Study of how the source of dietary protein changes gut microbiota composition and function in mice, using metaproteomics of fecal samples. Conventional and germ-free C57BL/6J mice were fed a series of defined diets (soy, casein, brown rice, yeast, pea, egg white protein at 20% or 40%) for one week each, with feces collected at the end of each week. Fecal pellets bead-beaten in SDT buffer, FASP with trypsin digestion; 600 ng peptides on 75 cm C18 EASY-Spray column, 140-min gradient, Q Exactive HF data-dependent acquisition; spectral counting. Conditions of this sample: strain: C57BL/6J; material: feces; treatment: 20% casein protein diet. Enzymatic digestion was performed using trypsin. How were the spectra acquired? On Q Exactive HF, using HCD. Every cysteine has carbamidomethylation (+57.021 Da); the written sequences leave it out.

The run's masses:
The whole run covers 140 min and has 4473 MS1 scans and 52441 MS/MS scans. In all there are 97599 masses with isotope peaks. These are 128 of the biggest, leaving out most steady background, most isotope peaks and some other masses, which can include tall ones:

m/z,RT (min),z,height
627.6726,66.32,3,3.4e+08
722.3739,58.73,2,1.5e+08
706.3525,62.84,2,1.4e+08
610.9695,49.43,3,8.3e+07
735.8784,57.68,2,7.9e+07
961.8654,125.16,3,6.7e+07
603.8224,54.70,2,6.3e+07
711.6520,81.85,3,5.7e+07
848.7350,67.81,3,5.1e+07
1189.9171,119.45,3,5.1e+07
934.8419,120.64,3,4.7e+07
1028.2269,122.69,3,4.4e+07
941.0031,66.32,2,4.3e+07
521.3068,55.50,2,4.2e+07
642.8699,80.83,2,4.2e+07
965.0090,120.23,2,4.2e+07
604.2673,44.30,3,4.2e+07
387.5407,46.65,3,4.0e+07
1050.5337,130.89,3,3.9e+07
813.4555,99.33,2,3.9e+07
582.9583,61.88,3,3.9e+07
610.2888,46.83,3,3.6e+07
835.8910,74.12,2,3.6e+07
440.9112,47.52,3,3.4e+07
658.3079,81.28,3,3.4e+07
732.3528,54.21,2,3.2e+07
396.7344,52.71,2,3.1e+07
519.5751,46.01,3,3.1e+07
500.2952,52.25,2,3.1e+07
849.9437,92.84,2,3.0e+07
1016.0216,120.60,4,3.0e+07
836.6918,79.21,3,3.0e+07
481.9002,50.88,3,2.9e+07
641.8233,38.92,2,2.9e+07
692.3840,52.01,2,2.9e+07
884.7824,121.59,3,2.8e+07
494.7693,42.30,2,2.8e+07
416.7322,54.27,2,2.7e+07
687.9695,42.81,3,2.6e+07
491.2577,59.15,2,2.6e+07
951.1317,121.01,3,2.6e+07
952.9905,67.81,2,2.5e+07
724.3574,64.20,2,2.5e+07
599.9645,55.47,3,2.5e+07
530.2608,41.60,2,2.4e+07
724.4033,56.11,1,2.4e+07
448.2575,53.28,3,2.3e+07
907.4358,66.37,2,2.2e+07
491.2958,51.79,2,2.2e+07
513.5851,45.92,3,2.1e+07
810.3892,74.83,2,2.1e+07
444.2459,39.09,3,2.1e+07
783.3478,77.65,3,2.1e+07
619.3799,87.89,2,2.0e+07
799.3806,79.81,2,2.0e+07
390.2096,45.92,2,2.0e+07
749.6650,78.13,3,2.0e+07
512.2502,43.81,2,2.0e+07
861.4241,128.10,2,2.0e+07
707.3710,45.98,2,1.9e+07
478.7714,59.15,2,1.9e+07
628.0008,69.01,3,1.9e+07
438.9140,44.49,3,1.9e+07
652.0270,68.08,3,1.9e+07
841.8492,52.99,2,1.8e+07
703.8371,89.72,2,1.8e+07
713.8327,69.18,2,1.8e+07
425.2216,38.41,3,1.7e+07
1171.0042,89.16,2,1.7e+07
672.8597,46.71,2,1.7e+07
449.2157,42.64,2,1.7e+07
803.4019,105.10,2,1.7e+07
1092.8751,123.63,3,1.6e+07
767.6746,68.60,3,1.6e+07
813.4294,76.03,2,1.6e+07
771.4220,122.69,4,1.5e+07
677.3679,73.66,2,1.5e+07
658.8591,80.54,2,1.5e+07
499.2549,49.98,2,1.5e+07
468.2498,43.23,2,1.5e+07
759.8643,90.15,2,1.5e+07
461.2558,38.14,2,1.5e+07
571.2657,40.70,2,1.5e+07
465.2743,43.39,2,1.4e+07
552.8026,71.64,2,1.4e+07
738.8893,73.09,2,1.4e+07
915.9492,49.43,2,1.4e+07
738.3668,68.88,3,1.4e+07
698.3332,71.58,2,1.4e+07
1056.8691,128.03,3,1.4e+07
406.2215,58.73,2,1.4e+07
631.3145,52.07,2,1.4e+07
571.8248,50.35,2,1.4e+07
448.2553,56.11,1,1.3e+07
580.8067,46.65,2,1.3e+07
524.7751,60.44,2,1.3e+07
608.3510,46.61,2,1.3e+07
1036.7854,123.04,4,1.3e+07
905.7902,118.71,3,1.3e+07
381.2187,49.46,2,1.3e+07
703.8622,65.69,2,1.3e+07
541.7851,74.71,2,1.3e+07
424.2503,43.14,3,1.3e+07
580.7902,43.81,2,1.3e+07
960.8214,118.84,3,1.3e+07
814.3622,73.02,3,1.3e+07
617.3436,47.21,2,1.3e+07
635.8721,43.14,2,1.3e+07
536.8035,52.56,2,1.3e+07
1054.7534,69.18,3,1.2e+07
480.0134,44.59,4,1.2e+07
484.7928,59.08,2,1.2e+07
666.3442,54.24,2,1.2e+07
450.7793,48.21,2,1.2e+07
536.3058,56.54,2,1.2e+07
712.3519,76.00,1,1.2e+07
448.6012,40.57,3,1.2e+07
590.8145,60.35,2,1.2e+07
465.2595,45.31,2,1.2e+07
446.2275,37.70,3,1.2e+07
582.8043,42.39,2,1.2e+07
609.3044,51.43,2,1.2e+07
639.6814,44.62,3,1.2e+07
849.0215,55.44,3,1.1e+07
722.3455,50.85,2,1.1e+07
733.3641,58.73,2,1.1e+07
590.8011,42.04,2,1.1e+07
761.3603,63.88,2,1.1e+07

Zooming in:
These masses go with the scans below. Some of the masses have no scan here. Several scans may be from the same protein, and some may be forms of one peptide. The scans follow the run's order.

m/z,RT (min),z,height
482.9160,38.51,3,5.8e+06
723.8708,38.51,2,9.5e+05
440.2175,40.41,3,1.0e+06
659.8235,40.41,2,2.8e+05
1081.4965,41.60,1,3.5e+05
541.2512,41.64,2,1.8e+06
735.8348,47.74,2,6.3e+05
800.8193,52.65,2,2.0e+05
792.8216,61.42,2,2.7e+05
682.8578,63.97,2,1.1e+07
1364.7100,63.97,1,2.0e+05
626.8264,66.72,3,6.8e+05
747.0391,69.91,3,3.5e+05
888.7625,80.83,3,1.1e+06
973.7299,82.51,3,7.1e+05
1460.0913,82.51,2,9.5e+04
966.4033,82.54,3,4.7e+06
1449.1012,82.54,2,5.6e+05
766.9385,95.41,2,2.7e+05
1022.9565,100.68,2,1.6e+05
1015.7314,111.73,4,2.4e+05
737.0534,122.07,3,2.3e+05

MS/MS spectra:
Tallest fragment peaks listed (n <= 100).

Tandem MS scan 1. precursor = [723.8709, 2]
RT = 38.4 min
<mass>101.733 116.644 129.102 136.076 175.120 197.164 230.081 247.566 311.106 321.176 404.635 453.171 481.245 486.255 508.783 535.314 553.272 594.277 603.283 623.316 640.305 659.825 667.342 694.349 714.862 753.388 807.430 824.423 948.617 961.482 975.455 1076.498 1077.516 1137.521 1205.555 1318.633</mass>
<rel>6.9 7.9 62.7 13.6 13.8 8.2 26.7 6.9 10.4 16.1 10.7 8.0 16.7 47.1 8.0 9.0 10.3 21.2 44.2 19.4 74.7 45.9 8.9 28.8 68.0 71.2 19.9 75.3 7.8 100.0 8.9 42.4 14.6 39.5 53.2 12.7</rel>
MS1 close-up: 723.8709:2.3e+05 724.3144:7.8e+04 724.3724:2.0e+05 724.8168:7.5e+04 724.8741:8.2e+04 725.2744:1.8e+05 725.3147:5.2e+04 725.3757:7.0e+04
Proposed peptide: KIEDHAISYTNR (0.99)
Protein: CUB and zona pellucida-like domain-containing protein 1 (Cuzd1, P70412, Mus musculus)
Fragment ions:
ion	m/z
y1	175.12
y4	553.27
y5	640.31
y6	753.39
y7	824.42
y8	961.48
y8 2+	481.25
y9	1076.50
y10	1205.56
y10 2+	603.28
y11	1318.63
y11 2+	659.83
b4	486.26
b5	623.32
b6	694.35
b7	807.43
y10-H2O 2+	594.28
prec-H2O 2+	714.86
internal-EDHA	453.17
imm Y	136.08

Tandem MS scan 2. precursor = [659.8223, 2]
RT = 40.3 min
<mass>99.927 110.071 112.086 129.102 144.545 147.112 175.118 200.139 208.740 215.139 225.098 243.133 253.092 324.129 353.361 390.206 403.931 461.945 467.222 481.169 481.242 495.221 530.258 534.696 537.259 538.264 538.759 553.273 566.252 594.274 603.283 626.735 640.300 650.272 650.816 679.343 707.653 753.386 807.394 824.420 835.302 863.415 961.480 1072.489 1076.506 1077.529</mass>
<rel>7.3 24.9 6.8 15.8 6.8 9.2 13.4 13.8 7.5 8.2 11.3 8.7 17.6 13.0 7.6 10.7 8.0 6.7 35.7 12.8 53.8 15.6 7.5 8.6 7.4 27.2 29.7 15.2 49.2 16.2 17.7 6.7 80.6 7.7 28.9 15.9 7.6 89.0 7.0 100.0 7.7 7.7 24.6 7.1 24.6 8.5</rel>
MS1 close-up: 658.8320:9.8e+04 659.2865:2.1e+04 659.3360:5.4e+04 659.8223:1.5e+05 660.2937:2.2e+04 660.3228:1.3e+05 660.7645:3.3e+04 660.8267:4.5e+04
Relative to scan 1, this peptide measures about 128.10 Da lighter. Recurring here: that scan's y4, y5, y6, y7, y8, y8 2+, y9 and y10 2+. Moved by the same mass: scan 1's b5 to 495.22 (b4 here), b6 to 566.25 (b5 here), b7 to 679.34 (b6 here).
Proposed peptide: IEDHAISYTNR (0.99)
Protein: CUB and zona pellucida-like domain-containing protein 1 (Cuzd1, P70412, Mus musculus)
Fragment ions:
ion	m/z
y1	175.12
y3	390.21
y4	553.27
y5	640.30
y6	753.39
y7	824.42
y8	961.48
y8 2+	481.24
y9	1076.51
y9 2+	538.76
y10 2+	603.28
b2	243.13
b4	495.22
b5	566.25
b6	679.34
y7-NH3	807.39
y10-H2O 2+	594.27
a2	215.14
a4	467.22
a5	538.26
prec-H2O 2+	650.82
internal-DH-CO	225.10
internal-DH	253.09
internal-DHA	324.13
imm H	110.07
imm R-NH3	112.09

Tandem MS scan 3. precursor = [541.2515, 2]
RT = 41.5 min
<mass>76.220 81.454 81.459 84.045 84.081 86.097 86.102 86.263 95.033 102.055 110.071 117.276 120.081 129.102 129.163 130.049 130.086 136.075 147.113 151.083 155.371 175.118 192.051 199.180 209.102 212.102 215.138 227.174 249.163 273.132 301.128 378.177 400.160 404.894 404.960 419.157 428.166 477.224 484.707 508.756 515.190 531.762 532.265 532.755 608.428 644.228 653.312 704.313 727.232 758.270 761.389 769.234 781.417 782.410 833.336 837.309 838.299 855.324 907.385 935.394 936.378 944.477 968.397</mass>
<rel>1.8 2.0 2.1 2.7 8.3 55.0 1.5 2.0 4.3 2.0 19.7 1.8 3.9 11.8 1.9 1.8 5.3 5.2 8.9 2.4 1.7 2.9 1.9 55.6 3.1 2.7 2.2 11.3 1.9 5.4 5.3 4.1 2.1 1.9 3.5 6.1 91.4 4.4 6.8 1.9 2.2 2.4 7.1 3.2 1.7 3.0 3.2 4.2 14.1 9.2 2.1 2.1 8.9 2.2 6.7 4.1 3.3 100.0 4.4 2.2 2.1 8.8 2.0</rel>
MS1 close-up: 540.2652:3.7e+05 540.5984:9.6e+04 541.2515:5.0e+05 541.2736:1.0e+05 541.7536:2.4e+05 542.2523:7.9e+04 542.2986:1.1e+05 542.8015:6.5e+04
Proposed peptide: LLPNEDCAK and a sodium ion in place of a proton (+21.982 Da), position not fixed by the fragments (0.90)
Protein: Kallikrein-1 (Klk1, P15947, Mus musculus) (or a close relative)
Fragment ions:
ion	m/z
y1	147.11
y3	378.18
y4	515.19
y5	644.23
y6	758.27
y7	855.32
y7 2+	428.17
y8	968.40
y8 2+	484.71
b2	227.17
b6	704.31
b8	935.39
y1-H2O	129.10
y1-NH3	130.09
y7-H2O	837.31
y7-NH3	838.30
y7-H2O 2+	419.16
a2	199.18
a8	907.39
internal-PN	212.10
imm E-H2O	84.05
imm K-NH3	84.08
imm L/I	86.10
imm E	102.06

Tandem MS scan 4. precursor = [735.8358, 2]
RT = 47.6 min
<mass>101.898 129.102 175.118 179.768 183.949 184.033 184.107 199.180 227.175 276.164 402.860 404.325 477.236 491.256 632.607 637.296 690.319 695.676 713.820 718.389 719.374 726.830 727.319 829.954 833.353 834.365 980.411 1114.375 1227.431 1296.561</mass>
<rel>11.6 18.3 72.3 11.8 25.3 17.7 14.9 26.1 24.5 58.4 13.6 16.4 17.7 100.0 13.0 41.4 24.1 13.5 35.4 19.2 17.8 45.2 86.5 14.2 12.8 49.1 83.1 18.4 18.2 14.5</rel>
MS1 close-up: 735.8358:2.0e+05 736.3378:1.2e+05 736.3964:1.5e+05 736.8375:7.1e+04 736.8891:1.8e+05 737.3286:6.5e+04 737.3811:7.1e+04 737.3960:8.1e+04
Proposed peptide: unassigned

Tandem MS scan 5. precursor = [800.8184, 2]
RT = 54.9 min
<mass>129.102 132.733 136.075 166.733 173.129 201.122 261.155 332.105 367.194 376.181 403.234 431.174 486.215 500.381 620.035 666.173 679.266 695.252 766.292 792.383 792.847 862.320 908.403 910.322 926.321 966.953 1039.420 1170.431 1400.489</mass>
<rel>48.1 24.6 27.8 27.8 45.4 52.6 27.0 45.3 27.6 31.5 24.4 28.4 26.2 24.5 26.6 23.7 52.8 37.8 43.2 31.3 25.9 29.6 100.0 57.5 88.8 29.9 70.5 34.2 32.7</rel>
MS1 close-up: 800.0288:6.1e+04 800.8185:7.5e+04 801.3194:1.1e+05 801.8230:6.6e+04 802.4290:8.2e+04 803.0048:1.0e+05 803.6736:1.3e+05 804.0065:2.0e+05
Proposed peptide: VTDDMLCAGDM(ox)DGGK (0.99)
Protein: Kallikrein-1 (Klk1, P15947, Mus musculus)
Fragment ions:
ion	m/z
y3	261.16
y4	376.18
y7	695.25
y8	766.29
y9	926.32
y10	1039.42
y11	1170.43
y13	1400.49
b2	201.12
b4	431.17
y1-H2O	129.10
a2	173.13
internal-TDD	332.11

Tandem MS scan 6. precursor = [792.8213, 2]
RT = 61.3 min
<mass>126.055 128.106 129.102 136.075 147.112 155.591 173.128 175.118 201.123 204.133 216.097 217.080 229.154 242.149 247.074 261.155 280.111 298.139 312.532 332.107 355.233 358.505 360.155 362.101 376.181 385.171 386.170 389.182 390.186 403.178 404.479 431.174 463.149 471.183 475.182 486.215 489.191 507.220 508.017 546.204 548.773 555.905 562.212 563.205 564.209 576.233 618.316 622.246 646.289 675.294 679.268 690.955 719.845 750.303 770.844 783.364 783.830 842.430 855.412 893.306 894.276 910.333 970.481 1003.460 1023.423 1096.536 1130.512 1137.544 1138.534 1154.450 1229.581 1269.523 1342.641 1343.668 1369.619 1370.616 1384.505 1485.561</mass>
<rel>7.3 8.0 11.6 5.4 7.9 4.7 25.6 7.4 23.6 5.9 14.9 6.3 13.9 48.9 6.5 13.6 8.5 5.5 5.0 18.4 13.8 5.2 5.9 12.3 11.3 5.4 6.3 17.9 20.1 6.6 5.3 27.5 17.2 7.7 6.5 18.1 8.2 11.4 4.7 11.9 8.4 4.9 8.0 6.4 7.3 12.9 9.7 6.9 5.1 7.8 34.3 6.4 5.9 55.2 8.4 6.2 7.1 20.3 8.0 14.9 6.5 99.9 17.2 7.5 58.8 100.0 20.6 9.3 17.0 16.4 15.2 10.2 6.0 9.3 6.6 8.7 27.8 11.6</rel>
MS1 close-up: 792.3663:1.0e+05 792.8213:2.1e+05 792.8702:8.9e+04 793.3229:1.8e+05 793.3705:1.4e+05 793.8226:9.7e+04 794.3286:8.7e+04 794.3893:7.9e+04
Compared with scan 5, the neutral mass is about 15.99 Da lighter. Shared peaks include scan 5's b2, b4, y3 and y4. Shifted by that mass: that scan's y7 to 679.27, y8 to 750.30, y9 to 910.33, y10 to 1023.42, y11 to 1154.45.
Proposed peptide: VTDDMLCAGDMDGGK (0.99)
Protein: Kallikrein-1 (Klk1, P15947, Mus musculus)
Fragment ions:
ion	m/z
y1	147.11
y2	204.13
y3	261.16
y4	376.18
y5	507.22
y6	622.25
y7	679.27
y8	750.30
y9	910.33
y10	1023.42
y11	1154.45
y13	1384.51
y14	1485.56
b2	201.12
b4	431.17
b5	562.21
b6	675.29
y1-H2O	129.10
y9-NH3	893.31
b3-H2O	298.14
a2	173.13
a4	403.18
internal-TD	217.08
internal-DM	247.07
internal-TDD	332.11
internal-DML	360.16
internal-DDM	362.10
internal-TDDM	463.15
internal-DDML	475.18

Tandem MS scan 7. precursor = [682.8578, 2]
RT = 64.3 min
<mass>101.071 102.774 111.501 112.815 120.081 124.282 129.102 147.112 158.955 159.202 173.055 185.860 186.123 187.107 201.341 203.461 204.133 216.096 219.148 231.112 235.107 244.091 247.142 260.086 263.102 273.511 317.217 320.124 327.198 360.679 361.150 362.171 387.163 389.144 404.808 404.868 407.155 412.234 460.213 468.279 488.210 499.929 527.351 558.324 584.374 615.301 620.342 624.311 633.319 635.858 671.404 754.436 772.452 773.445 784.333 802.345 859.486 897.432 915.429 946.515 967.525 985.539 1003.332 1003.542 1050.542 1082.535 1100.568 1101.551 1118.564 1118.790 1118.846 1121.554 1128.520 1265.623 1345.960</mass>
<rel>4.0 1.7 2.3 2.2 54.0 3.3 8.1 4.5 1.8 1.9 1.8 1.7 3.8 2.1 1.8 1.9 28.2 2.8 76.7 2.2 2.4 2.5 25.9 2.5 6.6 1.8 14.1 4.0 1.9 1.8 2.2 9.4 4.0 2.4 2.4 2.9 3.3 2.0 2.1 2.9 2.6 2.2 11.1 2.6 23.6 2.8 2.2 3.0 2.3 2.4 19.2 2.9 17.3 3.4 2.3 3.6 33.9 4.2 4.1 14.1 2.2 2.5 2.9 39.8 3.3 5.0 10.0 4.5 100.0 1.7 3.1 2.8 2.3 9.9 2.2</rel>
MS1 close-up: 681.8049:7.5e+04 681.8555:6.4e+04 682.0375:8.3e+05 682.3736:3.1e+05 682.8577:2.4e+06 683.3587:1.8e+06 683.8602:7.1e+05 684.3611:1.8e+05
Proposed peptide: VFDGSSTSGPLLGK (0.99)
Protein: CUB and zona pellucida-like domain-containing protein 1 (Cuzd1, P70412, Mus musculus)
Fragment ions:
ion	m/z
y1	147.11
y2	204.13
y3	317.22
y5	527.35
y6	584.37
y7	671.40
y8	772.45
y9	859.49
y10	946.52
y11	1003.54
y12	1118.56
y13	1265.62
y13 2+	633.32
b2	247.14
b3	362.17
y1-H2O	129.10
y2-H2O	186.12
y2-NH3	187.11
y7-H2O 2+	327.20
y8-H2O	754.44
y13-H2O 2+	624.31
b5-H2O	488.21
a2	219.15
internal-DG	173.06
internal-FD-CO	235.11
internal-DGS	260.09
internal-FD	263.10
internal-FDG	320.12
internal-FDGS	407.16
imm F	120.08

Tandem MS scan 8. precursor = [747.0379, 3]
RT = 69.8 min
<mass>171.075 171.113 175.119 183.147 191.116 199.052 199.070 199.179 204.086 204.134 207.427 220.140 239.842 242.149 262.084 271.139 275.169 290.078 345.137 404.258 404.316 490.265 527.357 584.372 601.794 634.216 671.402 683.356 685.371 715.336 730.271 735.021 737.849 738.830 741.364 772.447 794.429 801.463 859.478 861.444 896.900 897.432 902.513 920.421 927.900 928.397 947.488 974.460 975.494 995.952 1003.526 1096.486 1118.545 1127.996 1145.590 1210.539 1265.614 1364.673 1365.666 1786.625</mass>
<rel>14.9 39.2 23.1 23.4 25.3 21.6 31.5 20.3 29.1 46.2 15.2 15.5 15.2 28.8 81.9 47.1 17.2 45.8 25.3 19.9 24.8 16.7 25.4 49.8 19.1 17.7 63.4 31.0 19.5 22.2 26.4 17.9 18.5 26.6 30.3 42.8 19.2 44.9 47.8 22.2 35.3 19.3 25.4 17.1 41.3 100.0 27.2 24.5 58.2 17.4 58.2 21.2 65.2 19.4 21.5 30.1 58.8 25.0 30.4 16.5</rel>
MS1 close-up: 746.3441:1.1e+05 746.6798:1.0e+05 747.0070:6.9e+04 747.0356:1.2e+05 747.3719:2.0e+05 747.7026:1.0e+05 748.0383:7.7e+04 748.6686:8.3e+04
Compared with scan 7, this peptide measures about 874.39 Da heavier. Shared peaks include that scan's y5, y6, y7, y8, y9, y11, y12 and y13.
Proposed peptide: CETENIKVFDGSSTSGPLLGK (0.99)
Protein: CUB and zona pellucida-like domain-containing protein 1 (Cuzd1, P70412, Mus musculus)
Fragment ions:
ion	m/z
y2	204.13
y5	527.36
y6	584.37
y7	671.40
y8	772.45
y9	859.48
y11	1003.53
y12	1118.55
y13	1265.61
y14	1364.67
y19 2+	975.49
b2	290.08
b5	634.22
b8	974.46
y16-H2O 2+	794.43
b6-NH3	730.27
b17-NH3 2+	896.90
a2	262.08
prec-NH3 3+	741.36
internal-TEN	345.14
internal-KVFD	490.27
y14 isotope	1365.67

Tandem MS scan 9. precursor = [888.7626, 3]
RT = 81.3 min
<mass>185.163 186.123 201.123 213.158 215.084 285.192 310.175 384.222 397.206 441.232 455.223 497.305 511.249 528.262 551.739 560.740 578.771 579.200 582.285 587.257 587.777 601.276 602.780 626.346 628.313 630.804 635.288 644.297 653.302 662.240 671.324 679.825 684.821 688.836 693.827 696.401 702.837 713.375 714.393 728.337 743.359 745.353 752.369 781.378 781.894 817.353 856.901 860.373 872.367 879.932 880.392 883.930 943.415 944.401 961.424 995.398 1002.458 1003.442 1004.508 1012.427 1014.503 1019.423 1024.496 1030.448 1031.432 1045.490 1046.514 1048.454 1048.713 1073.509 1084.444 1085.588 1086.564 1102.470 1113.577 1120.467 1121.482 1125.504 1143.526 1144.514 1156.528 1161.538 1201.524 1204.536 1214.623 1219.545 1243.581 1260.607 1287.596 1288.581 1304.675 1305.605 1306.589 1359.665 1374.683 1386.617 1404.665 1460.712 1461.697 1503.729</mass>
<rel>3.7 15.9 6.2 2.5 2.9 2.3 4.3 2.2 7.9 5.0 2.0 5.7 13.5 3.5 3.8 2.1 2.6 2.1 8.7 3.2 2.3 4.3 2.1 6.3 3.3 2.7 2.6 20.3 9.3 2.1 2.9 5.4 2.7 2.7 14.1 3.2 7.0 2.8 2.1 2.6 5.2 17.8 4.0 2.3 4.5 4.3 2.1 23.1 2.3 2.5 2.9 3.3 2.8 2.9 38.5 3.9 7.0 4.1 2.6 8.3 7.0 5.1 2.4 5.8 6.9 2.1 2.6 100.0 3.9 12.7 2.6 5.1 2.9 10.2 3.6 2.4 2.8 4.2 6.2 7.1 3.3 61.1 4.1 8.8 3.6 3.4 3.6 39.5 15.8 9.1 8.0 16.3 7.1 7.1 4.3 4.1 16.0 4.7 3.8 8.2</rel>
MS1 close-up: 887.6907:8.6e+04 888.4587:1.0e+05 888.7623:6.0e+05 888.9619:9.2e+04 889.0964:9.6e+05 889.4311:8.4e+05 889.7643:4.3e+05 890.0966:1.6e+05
Proposed peptide: GKPTLESSSDAMTVVLSTDYANSYK (0.99)
Protein: CUB and zona pellucida-like domain-containing protein 1 (Cuzd1, P70412, Mus musculus)
Fragment ions:
ion	m/z
y2	310.18
y3	397.21
y4	511.25
y5	582.29
y6	745.35
y7	860.37
y8	961.42
y9	1048.45
y10	1161.54
y11	1260.61
y11 2+	630.80
y12	1359.67
y13	1460.71
b2	186.12
b4	384.22
b5	497.31
b6	626.35
b7	713.38
b10	1002.46
b11	1073.51
b12	1204.54
b12 2+	602.78
b13	1305.61
b13 2+	653.30
b14	1404.67
b14 2+	702.84
b15	1503.73
b15 2+	752.37
y8-H2O	943.42
y8-NH3	944.40
y9-H2O	1030.45
y9-NH3	1031.43
y10-H2O	1143.53
y10-NH3	1144.51
y11-NH3	1243.58
b13-H2O	1287.60
b13-NH3	1288.58
b13-H2O 2+	644.30
b14-H2O 2+	693.83
b15-H2O 2+	743.36
internal-VL-CO	185.16
internal-TV	201.12
internal-VL	213.16
internal-PTLE	441.23
internal-PTLES	528.26

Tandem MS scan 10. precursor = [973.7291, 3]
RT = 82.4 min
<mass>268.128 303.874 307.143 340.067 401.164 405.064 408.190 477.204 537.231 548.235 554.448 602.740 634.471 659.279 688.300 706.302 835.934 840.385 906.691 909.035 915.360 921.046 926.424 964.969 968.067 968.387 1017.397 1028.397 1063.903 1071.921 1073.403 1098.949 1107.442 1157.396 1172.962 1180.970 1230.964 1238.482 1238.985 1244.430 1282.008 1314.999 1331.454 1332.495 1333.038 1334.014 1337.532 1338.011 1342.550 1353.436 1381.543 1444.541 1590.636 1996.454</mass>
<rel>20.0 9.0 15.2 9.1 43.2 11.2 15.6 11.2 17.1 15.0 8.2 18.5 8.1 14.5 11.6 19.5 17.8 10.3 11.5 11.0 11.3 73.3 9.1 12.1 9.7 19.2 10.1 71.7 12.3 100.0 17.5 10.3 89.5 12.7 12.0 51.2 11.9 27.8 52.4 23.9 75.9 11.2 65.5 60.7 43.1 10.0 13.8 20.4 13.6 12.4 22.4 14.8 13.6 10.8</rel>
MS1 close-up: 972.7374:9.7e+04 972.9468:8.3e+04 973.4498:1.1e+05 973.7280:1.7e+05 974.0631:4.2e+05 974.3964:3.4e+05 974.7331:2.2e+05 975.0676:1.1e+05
Proposed peptide: ASPTSDFASPTYDLISSGCCQDETCK with a sodium ion in place of a proton (+21.982 Da) (unlocalised) (0.90)
Protein: CUB and zona pellucida-like domain-containing protein 1 (Cuzd1, P70412, Mus musculus)
Fragment ions:
ion	m/z
y2	307.14
y3	408.19
y4	537.23
y9	1157.40
y10	1244.43
y11	1331.45
y12	1444.54
y17 2+	1028.40
y18 2+	1071.92
y19 2+	1107.44
y20 2+	1180.97
y21 2+	1238.48
y22 2+	1282.01
b7	706.30
b7-H2O	688.30
internal-PTSD	401.16
internal-PTSDF	548.24
y21 2+ isotope	1238.99

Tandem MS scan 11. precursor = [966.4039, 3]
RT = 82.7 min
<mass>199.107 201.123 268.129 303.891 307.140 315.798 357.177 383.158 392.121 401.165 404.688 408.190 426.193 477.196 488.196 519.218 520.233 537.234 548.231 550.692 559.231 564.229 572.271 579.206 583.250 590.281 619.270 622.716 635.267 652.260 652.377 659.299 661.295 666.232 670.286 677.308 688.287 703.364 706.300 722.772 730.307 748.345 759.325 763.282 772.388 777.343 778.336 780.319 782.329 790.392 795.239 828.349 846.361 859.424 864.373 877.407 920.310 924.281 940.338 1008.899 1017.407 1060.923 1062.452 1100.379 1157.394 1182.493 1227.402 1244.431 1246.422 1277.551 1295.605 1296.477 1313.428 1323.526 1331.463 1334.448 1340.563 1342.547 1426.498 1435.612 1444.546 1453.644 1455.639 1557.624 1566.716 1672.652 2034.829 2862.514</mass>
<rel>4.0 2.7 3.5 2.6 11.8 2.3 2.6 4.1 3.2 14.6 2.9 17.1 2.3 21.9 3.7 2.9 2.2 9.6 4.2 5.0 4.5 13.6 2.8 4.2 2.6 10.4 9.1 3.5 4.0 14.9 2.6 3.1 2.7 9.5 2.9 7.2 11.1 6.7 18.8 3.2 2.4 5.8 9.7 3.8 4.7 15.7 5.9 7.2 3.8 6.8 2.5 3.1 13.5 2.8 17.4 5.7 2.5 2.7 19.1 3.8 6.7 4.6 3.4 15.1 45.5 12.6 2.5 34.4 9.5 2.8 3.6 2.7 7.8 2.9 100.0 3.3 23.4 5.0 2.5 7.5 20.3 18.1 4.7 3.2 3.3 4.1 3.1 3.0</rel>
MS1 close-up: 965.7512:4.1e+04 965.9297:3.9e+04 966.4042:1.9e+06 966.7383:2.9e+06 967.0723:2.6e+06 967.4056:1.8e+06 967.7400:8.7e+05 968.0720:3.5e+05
Compared with scan 10, this peptide measures about 21.98 Da lighter. Recurring here: scan 10's b7, y2, y3, y4, y9, y10, y11 and y12. Shifted by that mass, divided by the ion's charge: that scan's y17 2+ to 1017.41, y18 2+ to 1060.92.
Proposed peptide: ASPTSDFASPTYDLISSGCCQDETCK (0.99)
Protein: CUB and zona pellucida-like domain-containing protein 1 (Cuzd1, P70412, Mus musculus)
Fragment ions:
ion	m/z
y2	307.14
y3	408.19
y4	537.23
y5	652.26
y6	780.32
y7	940.34
y8	1100.38
y8 2+	550.69
y9	1157.39
y9 2+	579.21
y10	1244.43
y10 2+	622.72
y11	1331.46
y11 2+	666.23
y12	1444.55
y12 2+	722.77
y13	1557.62
y14	1672.65
y17 2+	1017.41
y18 2+	1060.92
b4	357.18
b6	559.23
b7	706.30
b8	777.34
b9	864.37
b13	1340.56
b14	1453.64
b15	1566.72
y4-H2O	519.22
y6-NH3	763.28
y10-NH3	1227.40
y17-NH3 2+	1008.90
b5-H2O	426.19
b7-H2O	688.29
b8-H2O	759.33
b9-H2O	846.36
b14-H2O	1435.61
internal-PT	199.11
internal-IS	201.12
internal-SSGC	392.12
internal-PTSD	401.17
internal-PTYD	477.20
internal-PTSDF	548.23
internal-PTYDL	590.28
internal-PTSDFA	619.27
internal-PTYDLI	703.36

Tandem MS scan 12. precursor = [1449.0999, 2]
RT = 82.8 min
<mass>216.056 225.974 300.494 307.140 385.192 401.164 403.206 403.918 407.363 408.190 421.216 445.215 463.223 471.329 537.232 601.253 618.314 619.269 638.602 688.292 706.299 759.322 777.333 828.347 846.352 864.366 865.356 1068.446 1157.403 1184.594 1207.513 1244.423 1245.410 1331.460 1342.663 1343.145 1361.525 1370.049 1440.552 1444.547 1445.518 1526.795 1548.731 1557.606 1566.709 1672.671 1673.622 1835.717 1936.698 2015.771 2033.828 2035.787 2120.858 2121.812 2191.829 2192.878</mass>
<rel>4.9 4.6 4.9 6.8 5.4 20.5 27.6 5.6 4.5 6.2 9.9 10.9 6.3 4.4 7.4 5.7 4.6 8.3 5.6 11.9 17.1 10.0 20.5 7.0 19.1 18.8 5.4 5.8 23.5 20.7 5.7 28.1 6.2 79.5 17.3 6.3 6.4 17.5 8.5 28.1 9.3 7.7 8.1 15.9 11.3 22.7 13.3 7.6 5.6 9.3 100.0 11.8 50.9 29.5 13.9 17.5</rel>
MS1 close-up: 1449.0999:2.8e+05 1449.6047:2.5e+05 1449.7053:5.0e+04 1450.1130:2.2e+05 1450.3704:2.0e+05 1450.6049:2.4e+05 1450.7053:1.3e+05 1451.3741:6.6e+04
Same neutral mass as scan 11, in a different charge state and at about the same time. The peaks in common include that scan's y3, y4, y9, y10, y11, y12, y13 and y14.
Proposed peptide: ASPTSDFASPTYDLISSGCCQDETCK (0.99)
Protein: CUB and zona pellucida-like domain-containing protein 1 (Cuzd1, P70412, Mus musculus)
Fragment ions:
ion	m/z
y2	307.14
y3	408.19
y4	537.23
y9	1157.40
y10	1244.42
y11	1331.46
y12	1444.55
y13	1557.61
y14	1672.67
y15	1835.72
y17	2033.83
y18	2120.86
y24 2+	1370.05
b7	706.30
b8	777.33
b9	864.37
b15	1566.71
y24-NH3 2+	1361.53
b7-H2O	688.29
b8-H2O	759.32
b9-H2O	846.35
b12-H2O	1207.51
b15-H2O	1548.73
internal-PTSD	401.16
internal-PTSDFA	619.27

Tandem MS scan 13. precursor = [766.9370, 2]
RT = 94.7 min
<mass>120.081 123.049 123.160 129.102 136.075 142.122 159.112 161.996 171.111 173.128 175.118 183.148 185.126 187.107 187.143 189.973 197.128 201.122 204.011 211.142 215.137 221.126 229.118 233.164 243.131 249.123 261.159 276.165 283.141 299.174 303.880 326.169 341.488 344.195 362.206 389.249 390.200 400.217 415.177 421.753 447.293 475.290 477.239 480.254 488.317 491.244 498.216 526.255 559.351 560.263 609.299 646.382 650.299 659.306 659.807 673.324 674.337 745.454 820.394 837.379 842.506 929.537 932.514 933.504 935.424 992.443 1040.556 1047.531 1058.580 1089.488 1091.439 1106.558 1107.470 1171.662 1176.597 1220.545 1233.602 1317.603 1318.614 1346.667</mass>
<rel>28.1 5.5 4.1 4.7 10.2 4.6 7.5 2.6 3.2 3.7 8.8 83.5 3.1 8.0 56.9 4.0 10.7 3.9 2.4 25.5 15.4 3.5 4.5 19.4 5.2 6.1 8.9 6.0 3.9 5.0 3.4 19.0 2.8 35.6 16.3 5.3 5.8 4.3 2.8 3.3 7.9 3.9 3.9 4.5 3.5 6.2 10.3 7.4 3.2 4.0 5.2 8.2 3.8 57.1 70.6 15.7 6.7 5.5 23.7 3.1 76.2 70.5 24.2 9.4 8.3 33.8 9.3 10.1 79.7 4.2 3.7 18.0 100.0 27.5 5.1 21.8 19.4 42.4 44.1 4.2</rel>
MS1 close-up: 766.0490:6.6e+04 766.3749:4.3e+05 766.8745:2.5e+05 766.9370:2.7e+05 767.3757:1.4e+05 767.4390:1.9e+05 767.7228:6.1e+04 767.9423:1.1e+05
Proposed peptide: ITFIESPVSAVITR (0.99)
Protein: CUB and zona pellucida-like domain-containing protein 1 (Cuzd1, P70412, Mus musculus)
Fragment ions:
ion	m/z
y1	175.12
y2	276.17
y3	389.25
y4	488.32
y5	559.35
y6	646.38
y7	745.45
y8	842.51
y8 2+	421.75
y9	929.54
y10	1058.58
y11	1171.66
b2	215.14
b3	362.21
b4	475.29
b2-H2O	197.13
b3-H2O	344.20
a2	187.14
a4	447.29
internal-FIE	390.20
internal-TFIE	491.24
imm F	120.08
Looks chimeric with: TIPIDGDFFSYTR (2+, m/z 766.37): y5 673.32, y6 820.39, y7 935.42, y8 992.44, y9 1107.47, y10 1220.55, y11 1317.60

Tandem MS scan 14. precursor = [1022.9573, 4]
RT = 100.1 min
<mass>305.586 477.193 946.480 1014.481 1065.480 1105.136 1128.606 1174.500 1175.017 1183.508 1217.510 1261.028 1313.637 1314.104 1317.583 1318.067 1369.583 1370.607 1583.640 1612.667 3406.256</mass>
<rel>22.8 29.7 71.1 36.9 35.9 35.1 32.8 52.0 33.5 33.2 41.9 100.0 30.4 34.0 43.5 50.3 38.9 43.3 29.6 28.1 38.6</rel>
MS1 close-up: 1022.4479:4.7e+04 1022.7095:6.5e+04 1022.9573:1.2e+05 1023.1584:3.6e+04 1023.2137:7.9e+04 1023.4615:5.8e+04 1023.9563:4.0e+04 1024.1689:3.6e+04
Proposed peptide: ASPTSDFASPTYDLISSGCCQDETCKVYPLFGHYGR at M+2 (0.60)
Protein: CUB and zona pellucida-like domain-containing protein 1 (Cuzd1, P70412, Mus musculus), if the peptide is right
Fragment ions:
ion	m/z
y8	946.48
y17 2+	1065.48
y20 2+	1217.51
y21 2+	1261.03
y22 2+	1317.58
internal-PTYD	477.19

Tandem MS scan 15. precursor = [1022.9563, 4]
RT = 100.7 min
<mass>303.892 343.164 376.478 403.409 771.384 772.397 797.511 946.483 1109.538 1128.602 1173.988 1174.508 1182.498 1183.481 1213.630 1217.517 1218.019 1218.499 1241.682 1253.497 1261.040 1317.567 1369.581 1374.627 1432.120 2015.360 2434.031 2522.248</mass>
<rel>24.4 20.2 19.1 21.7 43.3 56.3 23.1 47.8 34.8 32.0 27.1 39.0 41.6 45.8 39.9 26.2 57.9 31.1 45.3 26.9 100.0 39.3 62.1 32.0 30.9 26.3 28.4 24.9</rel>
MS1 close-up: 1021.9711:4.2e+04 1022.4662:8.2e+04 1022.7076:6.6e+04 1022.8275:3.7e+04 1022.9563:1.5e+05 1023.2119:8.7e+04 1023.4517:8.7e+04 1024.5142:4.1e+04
Proposed peptide: ASPTSDFASPTYDLISSGCCQDETCKVYPLFGHYGR at M+2 (0.60)
Protein: CUB and zona pellucida-like domain-containing protein 1 (Cuzd1, P70412, Mus musculus), if the peptide is right
Fragment ions:
ion	m/z
y8	946.48
y9	1109.54
y19 2+	1173.99
y20	2434.03
y20 2+	1217.52
y21 2+	1261.04
y22 2+	1317.57
y20 2+ isotope	1218.02

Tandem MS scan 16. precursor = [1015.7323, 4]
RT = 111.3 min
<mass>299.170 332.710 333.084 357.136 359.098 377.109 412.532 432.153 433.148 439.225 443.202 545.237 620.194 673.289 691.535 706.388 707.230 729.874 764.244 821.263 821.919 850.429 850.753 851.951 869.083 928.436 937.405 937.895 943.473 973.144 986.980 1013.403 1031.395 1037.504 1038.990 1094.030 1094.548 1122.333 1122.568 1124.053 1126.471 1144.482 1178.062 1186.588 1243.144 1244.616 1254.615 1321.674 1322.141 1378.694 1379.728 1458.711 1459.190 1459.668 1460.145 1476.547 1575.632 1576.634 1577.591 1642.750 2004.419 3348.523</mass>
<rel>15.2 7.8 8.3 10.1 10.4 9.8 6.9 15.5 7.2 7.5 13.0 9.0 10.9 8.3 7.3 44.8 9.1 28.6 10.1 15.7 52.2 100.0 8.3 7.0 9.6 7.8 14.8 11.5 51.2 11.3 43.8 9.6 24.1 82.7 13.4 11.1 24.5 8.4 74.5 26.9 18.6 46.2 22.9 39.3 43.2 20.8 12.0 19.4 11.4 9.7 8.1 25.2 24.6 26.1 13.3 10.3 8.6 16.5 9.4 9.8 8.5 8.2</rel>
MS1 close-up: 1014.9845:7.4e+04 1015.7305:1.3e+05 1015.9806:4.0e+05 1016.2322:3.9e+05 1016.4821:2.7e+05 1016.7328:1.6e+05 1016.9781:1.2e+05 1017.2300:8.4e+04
Proposed peptide: DTCAGDSGGPLICDGVLQGITSWGPSPCGKPNVPGIYTR (0.99)
Protein: Kallikrein-1 (Klk1, P15947, Mus musculus)
Fragment ions:
ion	m/z
y3	439.23
y6	706.39
y13 2+	729.87
y15 2+	821.92
y16 2+	850.43
y17 2+	943.47
y18 2+	986.98
y19 2+	1037.50
y20 2+	1094.03
y21 2+	1122.57
y22 2+	1186.59
y23 2+	1243.14
y26 2+	1378.69
y27 2+	1458.71
b3	377.11
b6	620.19
b7	707.23
b8	764.24
b9	821.26
b11	1031.40
b12	1144.48
b15	1476.55
b16	1575.63
y22-NH3 2+	1178.06
b3-H2O	359.10
b11-H2O	1013.40
b12-H2O	1126.47
internal-LQG	299.17
internal-CDG	333.08
internal-CDGV	432.15
internal-PCGK	443.20

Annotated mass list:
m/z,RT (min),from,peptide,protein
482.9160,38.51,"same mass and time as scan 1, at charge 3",KIEDHAISYTNR,Cuzd1
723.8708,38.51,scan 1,KIEDHAISYTNR,Cuzd1
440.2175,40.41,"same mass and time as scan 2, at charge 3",IEDHAISYTNR,Cuzd1
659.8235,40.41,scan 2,IEDHAISYTNR,Cuzd1
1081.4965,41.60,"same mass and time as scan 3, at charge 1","LLPNEDCAK and a sodium ion in place of a proton (+21.982 Da), position not fixed by the fragments",Klk1 (or a close relative)
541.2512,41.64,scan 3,"LLPNEDCAK, carrying a sodium ion in place of a proton (+21.982 Da) at an undetermined site",Klk1 (or a close relative)
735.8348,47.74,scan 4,unknown,-
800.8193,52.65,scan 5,VTDDMLCAGDM(ox)DGGK,Klk1
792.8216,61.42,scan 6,VTDDMLCAGDMDGGK,Klk1
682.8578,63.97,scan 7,VFDGSSTSGPLLGK,Cuzd1
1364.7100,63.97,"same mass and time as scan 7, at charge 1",VFDGSSTSGPLLGK,Cuzd1
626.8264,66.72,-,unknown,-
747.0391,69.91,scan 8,CETENIKVFDGSSTSGPLLGK,Cuzd1
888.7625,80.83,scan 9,GKPTLESSSDAMTVVLSTDYANSYK,Cuzd1
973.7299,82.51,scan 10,"ASPTSDFASPTYDLISSGCCQDETCK, carrying a sodium ion in place of a proton (+21.982 Da) at an undetermined site",Cuzd1
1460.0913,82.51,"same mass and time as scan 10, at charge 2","ASPTSDFASPTYDLISSGCCQDETCK plus a sodium ion in place of a proton (+21.982 Da), site not determined",Cuzd1
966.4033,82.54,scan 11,ASPTSDFASPTYDLISSGCCQDETCK,Cuzd1
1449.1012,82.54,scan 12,ASPTSDFASPTYDLISSGCCQDETCK,Cuzd1
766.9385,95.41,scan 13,ITFIESPVSAVITR,Cuzd1
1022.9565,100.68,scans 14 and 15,ASPTSDFASPTYDLISSGCCQDETCKVYPLFGHYGR at M+2 (uncertain),"Cuzd1, if the peptide is right"
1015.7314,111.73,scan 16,DTCAGDSGGPLICDGVLQGITSWGPSPCGKPNVPGIYTR,Klk1
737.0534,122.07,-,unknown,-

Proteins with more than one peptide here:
- Scans 1, 2, 7, 8, 9, 10, 11, 12 and 13: 7 peptides of CUB and zona pellucida-like domain-containing protein 1 (Cuzd1, P70412, Mus musculus). These scans cover residues 85-105, 232-256, 330-355 and 444-469 of its 607 residues. Scans 14 and 15 may belong here too.
- Scans 3, 5, 6 and 16: 3 peptides of Kallikrein-1 (Klk1, P15947, Mus musculus). These scans cover residues 178-186 and 192-245 of its 261 residues. 1 of the peptides could also come from a close relative.